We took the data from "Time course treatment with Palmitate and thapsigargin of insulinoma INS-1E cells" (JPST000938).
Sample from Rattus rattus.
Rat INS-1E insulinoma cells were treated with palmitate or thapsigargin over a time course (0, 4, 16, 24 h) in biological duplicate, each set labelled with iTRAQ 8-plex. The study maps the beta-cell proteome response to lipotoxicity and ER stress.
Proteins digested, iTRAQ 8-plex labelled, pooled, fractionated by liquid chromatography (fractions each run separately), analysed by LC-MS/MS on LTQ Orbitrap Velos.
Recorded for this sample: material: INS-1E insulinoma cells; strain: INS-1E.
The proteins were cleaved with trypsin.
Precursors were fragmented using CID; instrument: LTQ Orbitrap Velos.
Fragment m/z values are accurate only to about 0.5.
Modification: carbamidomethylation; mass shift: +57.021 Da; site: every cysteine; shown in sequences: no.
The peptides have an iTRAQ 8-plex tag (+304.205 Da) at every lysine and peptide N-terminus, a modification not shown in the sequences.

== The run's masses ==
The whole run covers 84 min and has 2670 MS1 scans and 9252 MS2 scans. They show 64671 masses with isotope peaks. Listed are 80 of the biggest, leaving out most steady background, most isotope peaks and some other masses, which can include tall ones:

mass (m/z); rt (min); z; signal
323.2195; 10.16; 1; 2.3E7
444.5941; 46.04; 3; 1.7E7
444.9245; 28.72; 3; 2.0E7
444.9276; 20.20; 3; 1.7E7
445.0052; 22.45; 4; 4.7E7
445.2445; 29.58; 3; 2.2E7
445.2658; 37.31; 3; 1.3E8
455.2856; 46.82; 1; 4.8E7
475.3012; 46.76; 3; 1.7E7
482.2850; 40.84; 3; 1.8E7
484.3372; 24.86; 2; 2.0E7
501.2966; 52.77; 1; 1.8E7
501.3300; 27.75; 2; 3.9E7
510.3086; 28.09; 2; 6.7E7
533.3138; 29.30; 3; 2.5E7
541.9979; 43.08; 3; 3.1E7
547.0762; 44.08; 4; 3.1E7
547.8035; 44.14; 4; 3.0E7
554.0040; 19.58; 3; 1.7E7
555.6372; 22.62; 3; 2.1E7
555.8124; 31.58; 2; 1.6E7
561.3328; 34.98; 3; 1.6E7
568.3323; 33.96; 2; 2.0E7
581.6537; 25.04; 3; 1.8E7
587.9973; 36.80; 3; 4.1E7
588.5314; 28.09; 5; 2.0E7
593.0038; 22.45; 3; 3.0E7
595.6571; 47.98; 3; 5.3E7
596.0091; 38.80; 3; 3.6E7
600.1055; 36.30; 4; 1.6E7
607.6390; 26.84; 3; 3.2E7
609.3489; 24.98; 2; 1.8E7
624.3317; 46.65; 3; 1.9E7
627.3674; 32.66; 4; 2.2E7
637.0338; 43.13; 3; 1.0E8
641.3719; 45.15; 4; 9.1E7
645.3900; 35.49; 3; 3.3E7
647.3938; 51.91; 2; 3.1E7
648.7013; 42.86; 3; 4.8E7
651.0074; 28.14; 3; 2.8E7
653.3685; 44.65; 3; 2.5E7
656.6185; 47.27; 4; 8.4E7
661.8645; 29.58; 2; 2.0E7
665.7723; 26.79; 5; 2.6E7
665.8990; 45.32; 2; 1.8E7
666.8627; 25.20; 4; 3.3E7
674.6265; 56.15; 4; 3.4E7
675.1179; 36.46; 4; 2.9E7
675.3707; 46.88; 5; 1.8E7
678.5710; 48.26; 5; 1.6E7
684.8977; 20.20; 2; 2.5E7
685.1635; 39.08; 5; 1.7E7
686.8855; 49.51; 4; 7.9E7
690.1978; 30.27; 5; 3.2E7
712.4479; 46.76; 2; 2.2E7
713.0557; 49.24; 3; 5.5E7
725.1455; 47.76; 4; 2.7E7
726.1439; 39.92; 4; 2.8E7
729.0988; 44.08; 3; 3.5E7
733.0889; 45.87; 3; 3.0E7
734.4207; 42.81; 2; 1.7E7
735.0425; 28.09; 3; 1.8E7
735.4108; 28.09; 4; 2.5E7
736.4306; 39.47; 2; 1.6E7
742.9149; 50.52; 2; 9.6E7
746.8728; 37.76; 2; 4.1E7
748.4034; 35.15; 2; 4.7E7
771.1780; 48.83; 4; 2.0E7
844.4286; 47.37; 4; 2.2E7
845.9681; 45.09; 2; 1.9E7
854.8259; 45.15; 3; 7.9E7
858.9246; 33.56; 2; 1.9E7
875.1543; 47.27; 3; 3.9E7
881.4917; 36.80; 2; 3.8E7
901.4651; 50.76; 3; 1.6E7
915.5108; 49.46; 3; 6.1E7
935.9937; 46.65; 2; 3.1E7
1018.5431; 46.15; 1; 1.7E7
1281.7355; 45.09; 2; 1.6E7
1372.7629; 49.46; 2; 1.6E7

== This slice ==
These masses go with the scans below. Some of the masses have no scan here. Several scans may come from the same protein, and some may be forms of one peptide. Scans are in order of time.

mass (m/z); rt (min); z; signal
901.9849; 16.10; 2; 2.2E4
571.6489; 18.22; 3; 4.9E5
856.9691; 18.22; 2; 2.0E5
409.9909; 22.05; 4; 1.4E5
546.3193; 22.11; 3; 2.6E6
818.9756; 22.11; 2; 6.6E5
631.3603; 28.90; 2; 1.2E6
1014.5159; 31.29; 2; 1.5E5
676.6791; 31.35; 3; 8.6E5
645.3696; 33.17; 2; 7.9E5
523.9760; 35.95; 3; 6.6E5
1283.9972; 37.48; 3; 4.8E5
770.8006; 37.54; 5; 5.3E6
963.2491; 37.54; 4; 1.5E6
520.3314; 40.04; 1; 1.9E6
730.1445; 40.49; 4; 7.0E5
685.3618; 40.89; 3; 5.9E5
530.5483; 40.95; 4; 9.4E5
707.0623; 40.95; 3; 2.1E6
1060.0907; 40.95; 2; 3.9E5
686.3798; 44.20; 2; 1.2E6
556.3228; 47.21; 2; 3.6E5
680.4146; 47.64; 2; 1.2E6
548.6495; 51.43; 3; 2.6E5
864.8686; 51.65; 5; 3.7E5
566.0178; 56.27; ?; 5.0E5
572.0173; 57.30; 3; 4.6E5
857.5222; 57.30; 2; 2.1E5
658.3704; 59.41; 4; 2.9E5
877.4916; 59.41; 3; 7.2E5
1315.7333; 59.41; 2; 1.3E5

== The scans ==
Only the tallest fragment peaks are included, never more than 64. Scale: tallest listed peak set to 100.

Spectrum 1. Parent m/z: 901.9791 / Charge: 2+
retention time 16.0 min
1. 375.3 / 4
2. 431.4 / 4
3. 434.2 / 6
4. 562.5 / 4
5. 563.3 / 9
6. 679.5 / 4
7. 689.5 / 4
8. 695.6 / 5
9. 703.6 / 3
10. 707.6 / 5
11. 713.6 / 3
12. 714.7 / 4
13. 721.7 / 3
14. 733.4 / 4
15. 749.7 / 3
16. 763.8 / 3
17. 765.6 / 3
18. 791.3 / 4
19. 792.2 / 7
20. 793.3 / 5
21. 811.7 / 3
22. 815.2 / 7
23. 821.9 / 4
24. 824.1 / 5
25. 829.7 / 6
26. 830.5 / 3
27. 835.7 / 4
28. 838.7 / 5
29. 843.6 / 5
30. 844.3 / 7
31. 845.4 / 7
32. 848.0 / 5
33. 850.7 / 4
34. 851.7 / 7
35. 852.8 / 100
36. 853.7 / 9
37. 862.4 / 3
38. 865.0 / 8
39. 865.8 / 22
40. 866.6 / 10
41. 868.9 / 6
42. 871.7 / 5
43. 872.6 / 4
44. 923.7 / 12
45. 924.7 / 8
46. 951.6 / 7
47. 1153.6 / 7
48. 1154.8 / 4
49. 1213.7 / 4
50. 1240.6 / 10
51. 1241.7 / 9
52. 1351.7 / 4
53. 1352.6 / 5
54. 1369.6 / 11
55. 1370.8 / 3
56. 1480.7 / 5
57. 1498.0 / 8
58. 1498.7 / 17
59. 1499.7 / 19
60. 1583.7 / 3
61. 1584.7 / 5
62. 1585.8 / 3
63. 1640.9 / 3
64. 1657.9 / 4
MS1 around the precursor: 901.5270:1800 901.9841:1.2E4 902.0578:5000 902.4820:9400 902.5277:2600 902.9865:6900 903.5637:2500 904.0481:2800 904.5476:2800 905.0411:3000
Best match: EESTEASASKR [fair]
Peak identities: 434.2 b1+, 563.3 b2+, 733.4 b4-H2O+, 765.6 y4+, 852.8 y5+, 853.7 y5+ iso1, 862.4 b5-H2O+, 923.7 y6+, 924.7 y6+ iso1, 951.6 b6+, 1153.6 y8+, 1154.8 y8+ iso1, 1240.6 y9+, 1241.7 y9+ iso1, 1351.7 y10-H2O+, 1352.6 y10-NH3+, 1369.6 y10+

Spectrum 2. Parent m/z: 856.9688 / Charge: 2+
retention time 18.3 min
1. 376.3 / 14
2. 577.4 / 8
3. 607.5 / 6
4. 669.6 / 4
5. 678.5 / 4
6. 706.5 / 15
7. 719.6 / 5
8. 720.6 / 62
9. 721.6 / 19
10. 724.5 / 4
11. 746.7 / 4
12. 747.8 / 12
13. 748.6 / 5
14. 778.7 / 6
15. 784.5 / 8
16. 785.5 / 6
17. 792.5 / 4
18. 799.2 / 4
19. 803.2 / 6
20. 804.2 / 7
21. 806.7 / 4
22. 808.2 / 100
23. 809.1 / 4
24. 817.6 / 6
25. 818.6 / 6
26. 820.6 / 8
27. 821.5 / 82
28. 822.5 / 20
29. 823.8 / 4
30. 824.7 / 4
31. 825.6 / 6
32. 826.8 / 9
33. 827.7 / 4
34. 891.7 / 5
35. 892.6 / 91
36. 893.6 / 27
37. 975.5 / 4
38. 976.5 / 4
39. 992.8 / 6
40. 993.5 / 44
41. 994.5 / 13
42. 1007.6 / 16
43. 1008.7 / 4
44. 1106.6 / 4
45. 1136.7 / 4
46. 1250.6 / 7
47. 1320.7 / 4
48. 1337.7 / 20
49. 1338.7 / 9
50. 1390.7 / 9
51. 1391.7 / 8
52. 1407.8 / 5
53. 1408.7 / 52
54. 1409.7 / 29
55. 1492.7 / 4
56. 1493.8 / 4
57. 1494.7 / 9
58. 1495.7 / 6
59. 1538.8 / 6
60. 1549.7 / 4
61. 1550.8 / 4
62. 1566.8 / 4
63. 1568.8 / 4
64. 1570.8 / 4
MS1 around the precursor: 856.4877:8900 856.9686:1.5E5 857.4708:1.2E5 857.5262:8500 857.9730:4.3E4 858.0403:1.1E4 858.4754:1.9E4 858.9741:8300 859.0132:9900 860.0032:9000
Best match: ASNEDGDIKR [firm]
Peak identities: 376.3 b1+, 577.4 b3+, 607.5 y2+, 669.6 y9++, 678.5 a4+, 706.5 b4+, 720.6 y3+, 721.6 y3+ iso1, 817.6 y4-H2O+, 821.5 b5+, 822.5 b5+ iso1, 892.6 y5+, 893.6 y5+ iso1, 975.5 b7-H2O+, 976.5 b7-NH3+, 993.5 b7+, 994.5 b7+ iso1, 1007.6 y6+, 1008.7 y6+ iso1, 1106.6 b8+, 1136.7 y7+, 1250.6 y8+, 1320.7 y9-NH3+, 1337.7 y9+, 1338.7 y9+ iso1, 1538.8 b9+

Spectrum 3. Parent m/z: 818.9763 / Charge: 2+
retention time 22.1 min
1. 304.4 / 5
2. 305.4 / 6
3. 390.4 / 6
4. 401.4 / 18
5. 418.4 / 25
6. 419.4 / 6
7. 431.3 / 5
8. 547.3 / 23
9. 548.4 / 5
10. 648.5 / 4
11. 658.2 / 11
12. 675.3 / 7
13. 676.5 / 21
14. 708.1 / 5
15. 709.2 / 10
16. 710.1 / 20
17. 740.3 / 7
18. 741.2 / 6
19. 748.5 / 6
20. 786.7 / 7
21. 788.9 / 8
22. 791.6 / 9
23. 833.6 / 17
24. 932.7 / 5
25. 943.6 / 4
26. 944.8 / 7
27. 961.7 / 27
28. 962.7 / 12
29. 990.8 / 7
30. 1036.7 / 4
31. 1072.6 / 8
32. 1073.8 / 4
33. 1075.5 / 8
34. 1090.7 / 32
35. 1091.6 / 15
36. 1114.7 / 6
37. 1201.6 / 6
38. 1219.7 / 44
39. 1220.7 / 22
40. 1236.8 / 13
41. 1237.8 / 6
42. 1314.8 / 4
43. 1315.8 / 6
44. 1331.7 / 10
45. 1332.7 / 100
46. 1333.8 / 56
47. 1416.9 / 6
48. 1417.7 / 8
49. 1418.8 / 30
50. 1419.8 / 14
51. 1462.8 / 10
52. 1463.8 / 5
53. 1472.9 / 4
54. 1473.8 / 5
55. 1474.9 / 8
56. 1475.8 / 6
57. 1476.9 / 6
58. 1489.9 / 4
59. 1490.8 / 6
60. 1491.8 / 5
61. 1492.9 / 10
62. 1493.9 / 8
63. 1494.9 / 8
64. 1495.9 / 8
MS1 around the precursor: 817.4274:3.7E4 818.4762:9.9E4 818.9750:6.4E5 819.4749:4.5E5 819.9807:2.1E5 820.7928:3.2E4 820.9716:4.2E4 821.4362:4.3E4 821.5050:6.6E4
Best match: LEEQKPER [firm]
Peak identities: 304.4 y2+, 390.4 a1+, 401.4 y3+, 418.4 b1+, 419.4 b1+ iso1, 547.3 b2+, 548.4 b2+ iso1, 648.5 a3+, 676.5 b3+, 833.6 y4+, 943.6 y5-H2O+, 961.7 y5+, 962.7 y5+ iso1, 1072.6 y6-H2O+, 1073.8 y6-H2O+ iso1, 1090.7 y6+, 1091.6 y6+ iso1, 1201.6 y7-H2O+, 1219.7 y7+, 1220.7 y7+ iso1, 1236.8 b5+, 1237.8 b5+ iso1, 1315.8 b6-H2O+, 1462.8 b7+, 1463.8 b7+ iso1

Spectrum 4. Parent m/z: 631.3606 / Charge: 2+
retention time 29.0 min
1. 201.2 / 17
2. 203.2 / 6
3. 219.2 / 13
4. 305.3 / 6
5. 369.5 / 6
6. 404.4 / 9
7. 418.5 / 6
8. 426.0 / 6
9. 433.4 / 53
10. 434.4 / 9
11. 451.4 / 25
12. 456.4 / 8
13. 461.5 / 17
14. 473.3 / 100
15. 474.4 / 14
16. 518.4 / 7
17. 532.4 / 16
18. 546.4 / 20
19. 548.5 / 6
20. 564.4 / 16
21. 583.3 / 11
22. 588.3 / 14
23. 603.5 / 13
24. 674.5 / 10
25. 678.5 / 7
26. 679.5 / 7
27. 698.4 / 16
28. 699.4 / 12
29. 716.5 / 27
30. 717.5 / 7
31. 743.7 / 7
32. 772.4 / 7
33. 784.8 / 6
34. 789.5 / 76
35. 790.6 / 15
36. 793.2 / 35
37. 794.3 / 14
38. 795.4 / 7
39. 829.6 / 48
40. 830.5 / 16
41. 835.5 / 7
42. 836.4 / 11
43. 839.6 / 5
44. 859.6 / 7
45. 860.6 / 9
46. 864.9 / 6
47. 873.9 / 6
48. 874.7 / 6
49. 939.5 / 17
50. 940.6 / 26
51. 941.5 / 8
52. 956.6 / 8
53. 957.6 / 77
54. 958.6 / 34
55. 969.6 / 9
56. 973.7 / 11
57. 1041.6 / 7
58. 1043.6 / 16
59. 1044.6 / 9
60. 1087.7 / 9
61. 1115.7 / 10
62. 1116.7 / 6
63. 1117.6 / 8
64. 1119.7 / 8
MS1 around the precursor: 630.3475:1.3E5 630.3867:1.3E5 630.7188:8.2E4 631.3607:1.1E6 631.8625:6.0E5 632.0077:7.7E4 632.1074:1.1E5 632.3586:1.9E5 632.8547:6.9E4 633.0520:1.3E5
Best match: QIQDAINR [firm]
Peak identities: 433.4 b1+, 434.4 b1+ iso1, 456.4 y4-NH3+, 473.3 y4+, 474.4 y4+ iso1, 518.4 a2+, 546.4 b2+, 588.3 y5+, 674.5 b3+, 698.4 y6-H2O+, 716.5 y6+, 717.5 y6+ iso1, 789.5 b4+, 790.6 b4+ iso1, 829.6 y7+, 830.5 y7+ iso1, 860.6 b5+, 956.6 b6-NH3+, 973.7 b6+, 1087.7 b7+

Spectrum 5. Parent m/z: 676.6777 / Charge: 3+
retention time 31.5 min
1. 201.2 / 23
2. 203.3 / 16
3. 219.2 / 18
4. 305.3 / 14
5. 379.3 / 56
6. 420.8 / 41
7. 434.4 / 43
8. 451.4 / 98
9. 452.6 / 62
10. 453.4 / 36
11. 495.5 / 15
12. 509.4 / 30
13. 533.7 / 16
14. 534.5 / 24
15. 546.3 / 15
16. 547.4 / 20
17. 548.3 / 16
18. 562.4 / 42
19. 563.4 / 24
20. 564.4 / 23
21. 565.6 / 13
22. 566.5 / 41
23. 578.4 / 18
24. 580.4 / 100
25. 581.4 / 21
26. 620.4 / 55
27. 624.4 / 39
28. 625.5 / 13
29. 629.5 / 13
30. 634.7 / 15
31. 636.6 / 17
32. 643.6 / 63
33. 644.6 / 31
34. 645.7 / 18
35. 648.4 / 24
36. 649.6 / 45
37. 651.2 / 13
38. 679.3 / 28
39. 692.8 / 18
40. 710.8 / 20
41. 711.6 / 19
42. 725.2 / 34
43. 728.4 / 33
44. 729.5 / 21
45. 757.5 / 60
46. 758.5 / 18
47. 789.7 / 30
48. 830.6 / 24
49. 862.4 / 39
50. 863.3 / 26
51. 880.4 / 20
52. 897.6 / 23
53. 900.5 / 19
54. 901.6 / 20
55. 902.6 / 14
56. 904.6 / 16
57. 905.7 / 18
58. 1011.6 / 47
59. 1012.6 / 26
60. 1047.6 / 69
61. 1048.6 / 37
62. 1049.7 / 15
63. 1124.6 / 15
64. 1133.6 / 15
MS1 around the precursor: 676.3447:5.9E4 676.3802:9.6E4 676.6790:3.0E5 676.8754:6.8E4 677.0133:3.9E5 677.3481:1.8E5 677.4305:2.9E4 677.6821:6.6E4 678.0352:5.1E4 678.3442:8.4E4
Best match: EGEHM[Oxidation]INW[Dioxidation]VEK [good]
Peak identities: 379.3 b4++, 434.4 b1+, 451.4 y1+, 509.4 b6++, 566.5 b7++, 580.4 y2+, 581.4 y2+ iso1, 620.4 b3+, 636.6 y7++, 725.2 b9++, 757.5 b4+, 758.5 b4+ iso1, 789.7 b10++, 897.6 y4+, 904.6 b5+, 1011.6 y5+, 1012.6 y5+ iso1, 1124.6 y6+

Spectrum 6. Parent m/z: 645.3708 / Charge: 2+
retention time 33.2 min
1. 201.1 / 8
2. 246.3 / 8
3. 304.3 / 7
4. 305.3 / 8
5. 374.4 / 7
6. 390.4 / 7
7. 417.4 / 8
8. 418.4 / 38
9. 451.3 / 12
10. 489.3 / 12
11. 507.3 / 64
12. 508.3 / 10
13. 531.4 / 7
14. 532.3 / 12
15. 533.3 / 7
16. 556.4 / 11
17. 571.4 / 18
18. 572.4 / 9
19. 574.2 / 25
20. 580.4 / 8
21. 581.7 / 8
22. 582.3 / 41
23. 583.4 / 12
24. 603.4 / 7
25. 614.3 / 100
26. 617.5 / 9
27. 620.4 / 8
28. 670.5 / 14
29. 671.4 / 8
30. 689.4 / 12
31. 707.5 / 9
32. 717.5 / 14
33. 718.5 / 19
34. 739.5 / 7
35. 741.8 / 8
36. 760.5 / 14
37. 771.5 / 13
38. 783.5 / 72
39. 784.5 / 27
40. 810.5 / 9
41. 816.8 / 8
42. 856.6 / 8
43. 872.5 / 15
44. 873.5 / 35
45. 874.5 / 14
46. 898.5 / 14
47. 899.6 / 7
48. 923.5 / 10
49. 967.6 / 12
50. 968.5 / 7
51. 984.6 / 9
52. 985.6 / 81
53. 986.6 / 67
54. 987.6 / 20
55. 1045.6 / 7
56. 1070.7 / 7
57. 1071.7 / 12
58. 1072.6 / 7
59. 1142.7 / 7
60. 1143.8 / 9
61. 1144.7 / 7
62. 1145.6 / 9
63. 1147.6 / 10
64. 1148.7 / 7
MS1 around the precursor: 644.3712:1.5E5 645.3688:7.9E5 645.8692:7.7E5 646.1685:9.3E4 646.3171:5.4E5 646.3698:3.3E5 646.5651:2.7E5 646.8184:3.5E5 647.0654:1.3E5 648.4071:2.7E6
Best match: SDISPLTPR [firm]
Peak identities: 489.3 b2-H2O+, 507.3 b2+, 508.3 b2+ iso1, 583.4 y5+, 603.4 b3-NH3+, 620.4 b3+, 670.5 y6+, 671.4 y6+ iso1, 689.4 b4-H2O+, 707.5 b4+, 783.5 y7+, 784.5 y7+ iso1, 898.5 y8+

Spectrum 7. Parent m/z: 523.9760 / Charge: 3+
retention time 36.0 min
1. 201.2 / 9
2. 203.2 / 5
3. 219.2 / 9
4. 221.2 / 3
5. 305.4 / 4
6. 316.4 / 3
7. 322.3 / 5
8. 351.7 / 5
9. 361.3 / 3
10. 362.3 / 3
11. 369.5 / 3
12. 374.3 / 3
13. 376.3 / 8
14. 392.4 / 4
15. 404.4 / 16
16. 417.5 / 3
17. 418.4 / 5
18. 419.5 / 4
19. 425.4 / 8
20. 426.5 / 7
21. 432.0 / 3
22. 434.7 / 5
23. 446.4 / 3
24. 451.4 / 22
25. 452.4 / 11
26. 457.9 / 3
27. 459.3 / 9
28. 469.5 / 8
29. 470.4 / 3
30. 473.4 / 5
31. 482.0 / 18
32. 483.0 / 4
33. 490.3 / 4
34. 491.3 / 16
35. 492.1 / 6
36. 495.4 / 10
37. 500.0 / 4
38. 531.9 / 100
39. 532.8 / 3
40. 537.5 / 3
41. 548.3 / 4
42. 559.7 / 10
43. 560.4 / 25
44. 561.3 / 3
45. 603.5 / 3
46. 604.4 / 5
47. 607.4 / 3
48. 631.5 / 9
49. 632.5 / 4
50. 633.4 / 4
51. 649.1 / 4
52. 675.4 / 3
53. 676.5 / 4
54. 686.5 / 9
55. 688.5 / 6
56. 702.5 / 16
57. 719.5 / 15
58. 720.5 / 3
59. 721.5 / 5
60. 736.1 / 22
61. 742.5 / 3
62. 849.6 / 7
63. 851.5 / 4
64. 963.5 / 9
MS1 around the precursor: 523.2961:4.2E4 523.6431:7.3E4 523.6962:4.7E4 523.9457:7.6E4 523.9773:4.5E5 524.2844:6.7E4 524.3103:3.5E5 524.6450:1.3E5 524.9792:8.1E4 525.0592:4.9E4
Best match: VNLAM[Oxidation]NVGK [firm]
Peak identities: 361.3 y4++, 376.3 a1+, 404.4 b1+, 425.4 b5++, 451.4 y1+, 531.9 b7++, 560.4 b8++, 603.5 a3+, 607.4 y3+, 631.5 b3+, 632.5 b3+ iso1, 702.5 b4+, 721.5 y4+, 849.6 b5+, 963.5 b6+

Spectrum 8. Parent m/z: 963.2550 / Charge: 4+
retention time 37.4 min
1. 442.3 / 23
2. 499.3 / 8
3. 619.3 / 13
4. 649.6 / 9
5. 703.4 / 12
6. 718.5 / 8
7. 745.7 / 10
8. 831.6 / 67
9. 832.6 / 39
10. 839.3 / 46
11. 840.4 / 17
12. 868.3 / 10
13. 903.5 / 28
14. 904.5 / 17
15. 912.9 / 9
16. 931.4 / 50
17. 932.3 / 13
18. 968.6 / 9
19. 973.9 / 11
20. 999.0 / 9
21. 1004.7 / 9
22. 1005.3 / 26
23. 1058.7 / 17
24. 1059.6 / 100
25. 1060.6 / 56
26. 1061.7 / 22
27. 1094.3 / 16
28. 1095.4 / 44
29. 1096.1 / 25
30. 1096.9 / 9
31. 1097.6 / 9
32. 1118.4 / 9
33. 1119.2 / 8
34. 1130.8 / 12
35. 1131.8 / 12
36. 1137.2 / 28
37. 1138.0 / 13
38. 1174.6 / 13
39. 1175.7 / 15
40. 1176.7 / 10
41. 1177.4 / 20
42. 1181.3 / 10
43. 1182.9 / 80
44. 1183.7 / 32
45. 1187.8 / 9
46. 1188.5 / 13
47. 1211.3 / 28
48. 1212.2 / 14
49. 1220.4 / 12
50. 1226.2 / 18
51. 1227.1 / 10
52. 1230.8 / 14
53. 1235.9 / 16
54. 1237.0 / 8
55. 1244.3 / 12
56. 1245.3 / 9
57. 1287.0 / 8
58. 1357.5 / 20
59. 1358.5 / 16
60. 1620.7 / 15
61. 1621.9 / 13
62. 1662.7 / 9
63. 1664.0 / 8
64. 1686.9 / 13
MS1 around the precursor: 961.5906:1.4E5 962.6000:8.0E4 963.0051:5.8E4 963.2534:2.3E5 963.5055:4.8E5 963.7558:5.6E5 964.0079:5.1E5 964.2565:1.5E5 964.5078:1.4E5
Best match: HGGPADEERHVGDLGNVAAGKDGVANVSIEDR [good]
Peak identities: 442.3 b1+, 499.3 b2+, 619.3 y5+, 649.6 b16+++, 718.5 y6+, 745.7 b11++, 831.6 b13++, 839.3 b6+, 840.4 b6+ iso1, 868.3 y14++, 903.5 y8+, 904.5 y8+ iso1, 931.4 b22+++, 968.6 b7+, 973.9 b16++, 1004.7 y26+++, 1058.7 b18++, 1059.6 y10+, 1060.6 y10+ iso1, 1094.3 b19++, 1095.4 y19++, 1097.6 b8+, 1137.2 y31+++, 1174.6 y11+, 1181.3 y21++, 1187.8 b30+++, 1226.2 b31+++, 1230.8 y22++, 1664.0 y13+

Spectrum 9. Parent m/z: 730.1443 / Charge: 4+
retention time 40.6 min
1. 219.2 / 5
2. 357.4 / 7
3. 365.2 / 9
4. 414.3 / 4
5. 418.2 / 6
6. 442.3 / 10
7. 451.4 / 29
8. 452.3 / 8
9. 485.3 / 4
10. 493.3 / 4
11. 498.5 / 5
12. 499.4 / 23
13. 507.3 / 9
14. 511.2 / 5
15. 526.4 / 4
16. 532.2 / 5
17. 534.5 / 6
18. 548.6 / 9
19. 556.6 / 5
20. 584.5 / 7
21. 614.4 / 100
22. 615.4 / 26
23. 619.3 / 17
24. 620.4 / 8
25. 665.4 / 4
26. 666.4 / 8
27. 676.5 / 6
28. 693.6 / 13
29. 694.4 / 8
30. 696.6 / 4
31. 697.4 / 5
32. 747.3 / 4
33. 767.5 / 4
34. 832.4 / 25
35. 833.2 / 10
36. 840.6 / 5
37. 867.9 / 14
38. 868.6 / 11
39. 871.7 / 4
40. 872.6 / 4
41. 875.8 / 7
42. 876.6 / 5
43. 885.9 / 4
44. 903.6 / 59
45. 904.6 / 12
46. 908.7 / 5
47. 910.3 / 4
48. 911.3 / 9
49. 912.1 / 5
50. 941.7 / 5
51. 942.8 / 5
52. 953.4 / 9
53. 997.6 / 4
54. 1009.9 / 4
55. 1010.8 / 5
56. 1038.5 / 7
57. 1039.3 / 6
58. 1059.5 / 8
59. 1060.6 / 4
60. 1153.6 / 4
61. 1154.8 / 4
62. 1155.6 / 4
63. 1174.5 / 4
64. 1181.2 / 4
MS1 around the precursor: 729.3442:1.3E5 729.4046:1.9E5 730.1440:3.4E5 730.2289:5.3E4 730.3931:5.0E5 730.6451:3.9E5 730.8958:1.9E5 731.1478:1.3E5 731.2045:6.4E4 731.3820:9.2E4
Best match: no peptide assigned

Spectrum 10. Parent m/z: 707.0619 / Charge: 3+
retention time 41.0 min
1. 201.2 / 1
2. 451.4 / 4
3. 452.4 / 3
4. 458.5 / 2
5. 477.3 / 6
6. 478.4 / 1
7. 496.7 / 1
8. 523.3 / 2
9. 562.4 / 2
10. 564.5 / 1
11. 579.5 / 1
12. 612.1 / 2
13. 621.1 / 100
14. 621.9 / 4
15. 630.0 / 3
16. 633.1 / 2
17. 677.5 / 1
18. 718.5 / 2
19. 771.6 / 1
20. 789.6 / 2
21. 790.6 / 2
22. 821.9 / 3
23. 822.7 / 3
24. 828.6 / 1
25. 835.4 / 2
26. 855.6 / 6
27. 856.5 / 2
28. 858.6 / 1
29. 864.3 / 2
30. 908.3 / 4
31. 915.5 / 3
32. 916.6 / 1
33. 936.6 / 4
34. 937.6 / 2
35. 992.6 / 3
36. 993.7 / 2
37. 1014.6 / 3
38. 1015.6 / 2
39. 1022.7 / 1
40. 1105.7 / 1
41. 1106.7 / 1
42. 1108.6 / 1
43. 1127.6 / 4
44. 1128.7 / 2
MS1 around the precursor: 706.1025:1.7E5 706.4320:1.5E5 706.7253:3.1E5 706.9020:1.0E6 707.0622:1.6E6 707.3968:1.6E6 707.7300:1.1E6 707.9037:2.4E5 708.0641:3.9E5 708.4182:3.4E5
Best match: GDGPVQGVIHFEQK [firm]
Peak identities: 451.4 y1+, 477.3 b2+, 478.4 b2+ iso1, 633.1 b10++, 821.9 y12++, 855.6 y4+, 856.5 y4+ iso1, 915.5 b7+, 916.6 b7+ iso1, 992.6 y5+, 993.7 y5+ iso1, 1014.6 b8+, 1015.6 b8+ iso1, 1127.6 b9+, 1128.7 b9+ iso1

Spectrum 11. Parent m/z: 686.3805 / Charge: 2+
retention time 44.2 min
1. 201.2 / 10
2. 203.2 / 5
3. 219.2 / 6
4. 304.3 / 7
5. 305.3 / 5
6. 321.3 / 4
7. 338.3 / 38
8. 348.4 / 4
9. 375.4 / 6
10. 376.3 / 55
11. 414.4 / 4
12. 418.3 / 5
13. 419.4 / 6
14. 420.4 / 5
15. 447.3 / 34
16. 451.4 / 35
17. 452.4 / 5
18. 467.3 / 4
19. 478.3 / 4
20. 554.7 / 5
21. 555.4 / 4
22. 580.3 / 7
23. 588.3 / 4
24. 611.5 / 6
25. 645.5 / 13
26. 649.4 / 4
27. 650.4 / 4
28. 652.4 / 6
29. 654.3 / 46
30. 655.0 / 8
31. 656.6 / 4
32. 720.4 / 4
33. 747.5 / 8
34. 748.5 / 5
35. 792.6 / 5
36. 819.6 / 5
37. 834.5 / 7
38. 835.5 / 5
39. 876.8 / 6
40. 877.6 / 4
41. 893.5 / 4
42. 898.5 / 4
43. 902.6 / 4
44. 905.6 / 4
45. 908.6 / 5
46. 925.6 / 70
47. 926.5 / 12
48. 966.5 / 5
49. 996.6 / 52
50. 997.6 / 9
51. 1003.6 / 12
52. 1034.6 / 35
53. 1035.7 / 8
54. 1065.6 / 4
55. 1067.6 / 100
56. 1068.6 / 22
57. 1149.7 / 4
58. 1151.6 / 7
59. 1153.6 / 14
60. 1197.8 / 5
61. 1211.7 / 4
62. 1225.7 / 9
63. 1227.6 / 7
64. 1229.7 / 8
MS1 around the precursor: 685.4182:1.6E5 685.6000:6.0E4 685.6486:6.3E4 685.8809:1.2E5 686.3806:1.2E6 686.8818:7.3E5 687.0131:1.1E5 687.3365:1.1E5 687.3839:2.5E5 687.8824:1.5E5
Best match: AAPFTLEYR [firm]
Peak identities: 321.3 y2-NH3+, 338.3 y2+, 348.4 a1+, 376.3 b1+, 419.4 a2+, 447.3 b2+, 467.3 y3+, 792.6 b5+, 905.6 b6+, 925.6 y7+, 926.5 y7+ iso1, 996.6 y8+, 997.6 y8+ iso1, 1034.6 b7+, 1035.7 b7+ iso1, 1197.8 b8+

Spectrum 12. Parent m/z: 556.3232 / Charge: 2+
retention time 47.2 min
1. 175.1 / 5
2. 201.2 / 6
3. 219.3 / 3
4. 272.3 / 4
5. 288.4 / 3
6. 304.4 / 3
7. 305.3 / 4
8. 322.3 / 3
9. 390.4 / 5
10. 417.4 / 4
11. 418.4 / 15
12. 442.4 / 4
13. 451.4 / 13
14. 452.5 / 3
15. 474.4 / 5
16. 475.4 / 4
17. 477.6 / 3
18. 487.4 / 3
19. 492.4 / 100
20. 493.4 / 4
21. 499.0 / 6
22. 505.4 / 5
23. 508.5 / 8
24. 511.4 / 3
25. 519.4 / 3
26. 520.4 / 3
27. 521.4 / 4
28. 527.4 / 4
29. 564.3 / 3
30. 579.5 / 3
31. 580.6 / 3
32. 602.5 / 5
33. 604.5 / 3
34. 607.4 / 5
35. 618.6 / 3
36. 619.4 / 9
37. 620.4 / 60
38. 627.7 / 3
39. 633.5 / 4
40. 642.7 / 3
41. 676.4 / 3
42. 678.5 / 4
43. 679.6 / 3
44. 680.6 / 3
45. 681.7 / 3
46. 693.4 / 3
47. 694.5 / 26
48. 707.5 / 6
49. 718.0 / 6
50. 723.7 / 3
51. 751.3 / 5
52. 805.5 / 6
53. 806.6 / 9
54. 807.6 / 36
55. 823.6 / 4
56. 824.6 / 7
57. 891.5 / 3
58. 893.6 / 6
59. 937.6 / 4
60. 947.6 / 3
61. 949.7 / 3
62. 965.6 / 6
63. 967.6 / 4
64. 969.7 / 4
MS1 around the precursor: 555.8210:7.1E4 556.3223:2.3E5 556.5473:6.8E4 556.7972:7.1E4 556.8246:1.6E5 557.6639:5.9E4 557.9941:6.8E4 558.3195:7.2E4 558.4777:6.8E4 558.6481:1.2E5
Best match: LSDFGIR [firm]
Peak identities: 175.1 y1+, 288.4 y2+, 390.4 a1+, 418.4 b1+, 474.4 y4-H2O+, 487.4 b2-H2O+, 492.4 y4+, 493.4 y4+ iso1, 505.4 b2+, 602.5 b3-H2O+, 607.4 y5+, 620.4 b3+, 676.4 y6-H2O+, 694.5 y6+, 806.6 b5-H2O+, 824.6 b5+, 937.6 b6+

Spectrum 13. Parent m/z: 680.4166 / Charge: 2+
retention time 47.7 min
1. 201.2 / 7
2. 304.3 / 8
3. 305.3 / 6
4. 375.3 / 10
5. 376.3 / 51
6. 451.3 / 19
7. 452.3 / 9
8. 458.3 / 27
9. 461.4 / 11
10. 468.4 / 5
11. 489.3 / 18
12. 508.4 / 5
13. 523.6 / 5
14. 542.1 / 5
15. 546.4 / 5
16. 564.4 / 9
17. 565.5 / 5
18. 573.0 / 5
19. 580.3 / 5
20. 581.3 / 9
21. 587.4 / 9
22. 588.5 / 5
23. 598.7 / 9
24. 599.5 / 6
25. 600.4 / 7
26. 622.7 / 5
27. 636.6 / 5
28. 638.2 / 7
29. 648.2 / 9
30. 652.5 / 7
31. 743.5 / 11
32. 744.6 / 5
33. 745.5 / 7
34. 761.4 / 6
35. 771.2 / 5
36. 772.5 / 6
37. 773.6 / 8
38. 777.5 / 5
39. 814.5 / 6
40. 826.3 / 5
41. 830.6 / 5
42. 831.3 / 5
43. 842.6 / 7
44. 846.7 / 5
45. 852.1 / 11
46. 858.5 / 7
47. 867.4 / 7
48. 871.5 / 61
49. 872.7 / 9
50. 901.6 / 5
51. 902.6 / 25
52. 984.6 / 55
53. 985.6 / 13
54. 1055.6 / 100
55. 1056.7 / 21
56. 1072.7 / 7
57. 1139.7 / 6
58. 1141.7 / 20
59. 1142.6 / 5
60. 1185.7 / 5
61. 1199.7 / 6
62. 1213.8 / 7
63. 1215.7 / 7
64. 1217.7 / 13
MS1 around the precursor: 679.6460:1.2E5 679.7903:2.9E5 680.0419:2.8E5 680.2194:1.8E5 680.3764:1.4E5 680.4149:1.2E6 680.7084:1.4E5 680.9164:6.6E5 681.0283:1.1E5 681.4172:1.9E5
Best match: AIGNIELGIR [firm]
Peak identities: 376.3 b1+, 458.3 y4+, 461.4 a2+, 489.3 b2+, 546.4 b3+, 587.4 y5+, 745.5 a5+, 773.6 b5+, 814.5 y7+, 871.5 y8+, 872.7 y8+ iso1, 902.6 b6+, 984.6 y9+, 985.6 y9+ iso1, 1055.6 b8-NH3+, 1056.7 b8-NH3+ iso1, 1072.7 b8+, 1185.7 b9+

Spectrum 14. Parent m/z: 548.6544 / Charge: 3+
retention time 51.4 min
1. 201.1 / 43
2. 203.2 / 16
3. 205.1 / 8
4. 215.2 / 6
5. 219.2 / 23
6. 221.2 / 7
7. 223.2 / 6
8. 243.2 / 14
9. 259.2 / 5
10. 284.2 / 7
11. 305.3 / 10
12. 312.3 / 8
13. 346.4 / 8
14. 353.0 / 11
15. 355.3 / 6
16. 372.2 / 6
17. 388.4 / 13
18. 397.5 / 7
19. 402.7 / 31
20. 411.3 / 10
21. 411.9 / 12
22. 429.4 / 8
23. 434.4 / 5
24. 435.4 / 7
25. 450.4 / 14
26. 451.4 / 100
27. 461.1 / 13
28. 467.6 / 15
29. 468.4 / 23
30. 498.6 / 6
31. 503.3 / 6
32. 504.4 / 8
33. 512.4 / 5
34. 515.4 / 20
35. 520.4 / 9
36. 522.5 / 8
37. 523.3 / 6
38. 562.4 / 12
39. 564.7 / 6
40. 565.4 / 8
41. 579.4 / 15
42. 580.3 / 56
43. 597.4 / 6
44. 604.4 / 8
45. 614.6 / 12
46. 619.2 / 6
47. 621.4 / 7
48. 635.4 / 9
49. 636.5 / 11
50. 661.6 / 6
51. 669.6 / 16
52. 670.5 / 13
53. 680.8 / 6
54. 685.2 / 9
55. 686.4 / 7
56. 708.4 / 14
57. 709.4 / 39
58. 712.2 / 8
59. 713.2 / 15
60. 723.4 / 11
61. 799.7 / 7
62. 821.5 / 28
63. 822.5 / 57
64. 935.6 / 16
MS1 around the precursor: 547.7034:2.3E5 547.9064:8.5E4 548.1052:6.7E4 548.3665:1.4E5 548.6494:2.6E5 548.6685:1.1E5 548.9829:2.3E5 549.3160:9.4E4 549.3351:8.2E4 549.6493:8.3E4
Best match: W[Dioxidation]LSVLEEK [good]
Peak identities: 355.3 y3++, 402.7 b4-H2O++ or y4-H2O++, 411.9 y4++ or b4++, 434.4 y1-NH3+, 451.4 y1+, 468.4 b5++, 562.4 y2-H2O+, 580.3 y2+, 597.4 b7++, 636.5 b2+, 709.4 y3+, 723.4 b3+, 822.5 y4+ or b4+, 935.6 b5+

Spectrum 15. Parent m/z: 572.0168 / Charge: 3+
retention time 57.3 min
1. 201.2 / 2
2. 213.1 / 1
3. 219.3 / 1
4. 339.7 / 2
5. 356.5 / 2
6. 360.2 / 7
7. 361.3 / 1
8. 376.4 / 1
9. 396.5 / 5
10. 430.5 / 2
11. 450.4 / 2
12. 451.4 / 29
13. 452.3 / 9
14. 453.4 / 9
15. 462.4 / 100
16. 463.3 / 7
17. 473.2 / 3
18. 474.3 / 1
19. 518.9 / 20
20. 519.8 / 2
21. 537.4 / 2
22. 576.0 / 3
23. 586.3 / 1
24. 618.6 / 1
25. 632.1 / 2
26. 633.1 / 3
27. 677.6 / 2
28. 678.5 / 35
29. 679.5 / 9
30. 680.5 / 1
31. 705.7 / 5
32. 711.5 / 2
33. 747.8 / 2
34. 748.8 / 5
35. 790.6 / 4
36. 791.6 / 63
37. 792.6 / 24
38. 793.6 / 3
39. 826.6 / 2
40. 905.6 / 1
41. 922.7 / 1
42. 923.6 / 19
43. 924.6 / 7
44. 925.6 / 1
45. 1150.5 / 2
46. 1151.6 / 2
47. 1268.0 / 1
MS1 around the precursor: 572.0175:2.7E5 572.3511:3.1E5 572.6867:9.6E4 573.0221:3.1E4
Best match: FLILPDM[Oxidation]LK [firm]
Peak identities: 396.5 b4++, 451.4 y1+, 462.4 y5++, 518.9 y6++, 678.5 b3+, 679.5 b3+ iso1, 711.5 y3+, 791.6 b4+, 792.6 b4+ iso1, 826.6 y4+, 923.6 y5+, 924.6 y5+ iso1

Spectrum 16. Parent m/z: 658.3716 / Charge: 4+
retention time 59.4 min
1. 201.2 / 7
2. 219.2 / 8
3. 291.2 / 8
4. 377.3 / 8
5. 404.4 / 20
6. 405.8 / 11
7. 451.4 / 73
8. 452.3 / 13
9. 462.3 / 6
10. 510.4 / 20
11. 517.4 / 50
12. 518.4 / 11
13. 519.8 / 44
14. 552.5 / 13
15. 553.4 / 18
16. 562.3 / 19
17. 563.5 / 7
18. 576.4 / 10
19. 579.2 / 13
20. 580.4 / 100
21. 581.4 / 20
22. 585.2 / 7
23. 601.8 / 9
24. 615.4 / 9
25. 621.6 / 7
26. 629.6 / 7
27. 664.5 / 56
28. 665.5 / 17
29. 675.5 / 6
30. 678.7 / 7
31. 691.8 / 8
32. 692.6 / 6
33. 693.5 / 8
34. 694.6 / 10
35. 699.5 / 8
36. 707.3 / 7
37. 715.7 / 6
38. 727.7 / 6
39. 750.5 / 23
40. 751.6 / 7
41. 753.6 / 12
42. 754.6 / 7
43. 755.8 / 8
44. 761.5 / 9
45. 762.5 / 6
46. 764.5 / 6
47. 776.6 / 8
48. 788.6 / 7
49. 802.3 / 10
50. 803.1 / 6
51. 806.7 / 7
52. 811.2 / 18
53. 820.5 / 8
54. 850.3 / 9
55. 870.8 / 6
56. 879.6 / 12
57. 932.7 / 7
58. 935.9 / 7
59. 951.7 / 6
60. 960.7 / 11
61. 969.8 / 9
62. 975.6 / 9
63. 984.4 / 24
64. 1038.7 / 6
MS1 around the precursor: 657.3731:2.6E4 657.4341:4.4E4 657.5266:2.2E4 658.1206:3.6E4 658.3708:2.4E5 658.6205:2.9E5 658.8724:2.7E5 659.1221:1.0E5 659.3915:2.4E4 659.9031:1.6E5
Best match: VLFPGNSTQYNILEGLEK [firm]
Peak identities: 404.4 b1+, 451.4 y1+, 452.3 y1+ iso1, 510.4 b7++, 517.4 b2+, 518.4 b2+ iso1, 553.4 y7++, 580.4 y2+, 581.4 y2+ iso1, 664.5 b3+, 665.5 b3+ iso1, 675.5 y3-H2O+, 691.8 y9++, 693.5 y3+, 750.5 y4+, 751.6 y4+ iso1, 761.5 b4+, 762.5 b4+ iso1, 806.7 y11++, 811.2 b12-H2O++, 850.3 y12++, 879.6 y5+, 932.7 b6+, 960.7 b15-H2O++, 969.8 b15++, 984.4 y15++

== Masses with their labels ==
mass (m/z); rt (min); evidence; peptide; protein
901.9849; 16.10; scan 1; EESTEASASKR (uncertain); Hm13, if the peptide is right
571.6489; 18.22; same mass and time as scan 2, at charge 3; ASNEDGDIKR; Uba2
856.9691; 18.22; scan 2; ASNEDGDIKR; Uba2
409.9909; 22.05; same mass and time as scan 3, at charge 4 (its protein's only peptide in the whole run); LEEQKPER; Tpt1 (rests on one peptide)
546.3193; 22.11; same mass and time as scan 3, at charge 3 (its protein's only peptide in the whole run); LEEQKPER; Tpt1 (rests on one peptide)
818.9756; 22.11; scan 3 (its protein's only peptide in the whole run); LEEQKPER; Tpt1 (rests on one peptide)
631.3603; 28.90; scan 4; QIQDAINR; Atp5pb
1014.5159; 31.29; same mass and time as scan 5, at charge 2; EGEHM[Oxidation]INW[Dioxidation]VEK; Atp5pb
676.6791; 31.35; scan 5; EGEHM[Oxidation]INW[Dioxidation]VEK; Atp5pb
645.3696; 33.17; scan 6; SDISPLTPR; Map1b
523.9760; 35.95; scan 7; VNLAM[Oxidation]NVGK; Pkm
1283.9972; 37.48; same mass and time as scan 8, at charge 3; HGGPADEERHVGDLGNVAAGKDGVANVSIEDR; Sod1
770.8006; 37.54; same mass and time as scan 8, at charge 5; HGGPADEERHVGDLGNVAAGKDGVANVSIEDR; Sod1
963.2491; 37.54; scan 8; HGGPADEERHVGDLGNVAAGKDGVANVSIEDR; Sod1
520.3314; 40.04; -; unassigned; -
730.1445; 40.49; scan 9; unassigned; -
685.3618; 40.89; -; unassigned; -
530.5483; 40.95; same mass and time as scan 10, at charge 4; GDGPVQGVIHFEQK; Sod1
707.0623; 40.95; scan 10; GDGPVQGVIHFEQK; Sod1
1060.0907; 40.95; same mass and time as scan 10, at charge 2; GDGPVQGVIHFEQK; Sod1
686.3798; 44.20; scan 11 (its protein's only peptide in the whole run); AAPFTLEYR; Ppa1 (rests on one peptide)
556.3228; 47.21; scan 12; LSDFGIR; Uba2
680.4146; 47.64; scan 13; AIGNIELGIR; Map1b
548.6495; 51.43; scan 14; W[Dioxidation]LSVLEEK; Aacs
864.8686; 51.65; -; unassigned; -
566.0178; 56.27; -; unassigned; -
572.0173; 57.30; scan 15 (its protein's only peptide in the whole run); FLILPDM[Oxidation]LK; Snrpd3 (rests on one peptide)
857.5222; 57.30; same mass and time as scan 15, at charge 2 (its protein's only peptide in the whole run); FLILPDM[Oxidation]LK; Snrpd3 (rests on one peptide)
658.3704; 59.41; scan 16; VLFPGNSTQYNILEGLEK; Map1b
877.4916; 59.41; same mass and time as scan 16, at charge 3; VLFPGNSTQYNILEGLEK; Map1b
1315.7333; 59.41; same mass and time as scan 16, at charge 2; VLFPGNSTQYNILEGLEK; Map1b

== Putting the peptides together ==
- Scans 2 and 12: 2 peptides of SUMO-activating enzyme subunit 2 (Uba2, B1WC32, Rattus norvegicus). These scans cover residues 228-237 and 505-511 of its 639 residues.
- Scans 4 and 5: 2 peptides of ATP synthase peripheral stalk subunit b, mitochondrial (Atp5pb, P19511, Rattus norvegicus). These scans cover residues 145-152 and 211-221 of its 256 residues.
- Scans 6, 13 and 16: 3 peptides of Microtubule-associated protein 1B (Map1b, P15205, Rattus norvegicus). These scans cover residues 55-64, 487-504 and 1775-1783 of its 2461 residues.
- Scans 8 and 10: 2 peptides of Superoxide dismutase [Cu-Zn] (Sod1, P07632, Rattus norvegicus). These scans cover residues 11-24 and 72-103 of its 154 residues.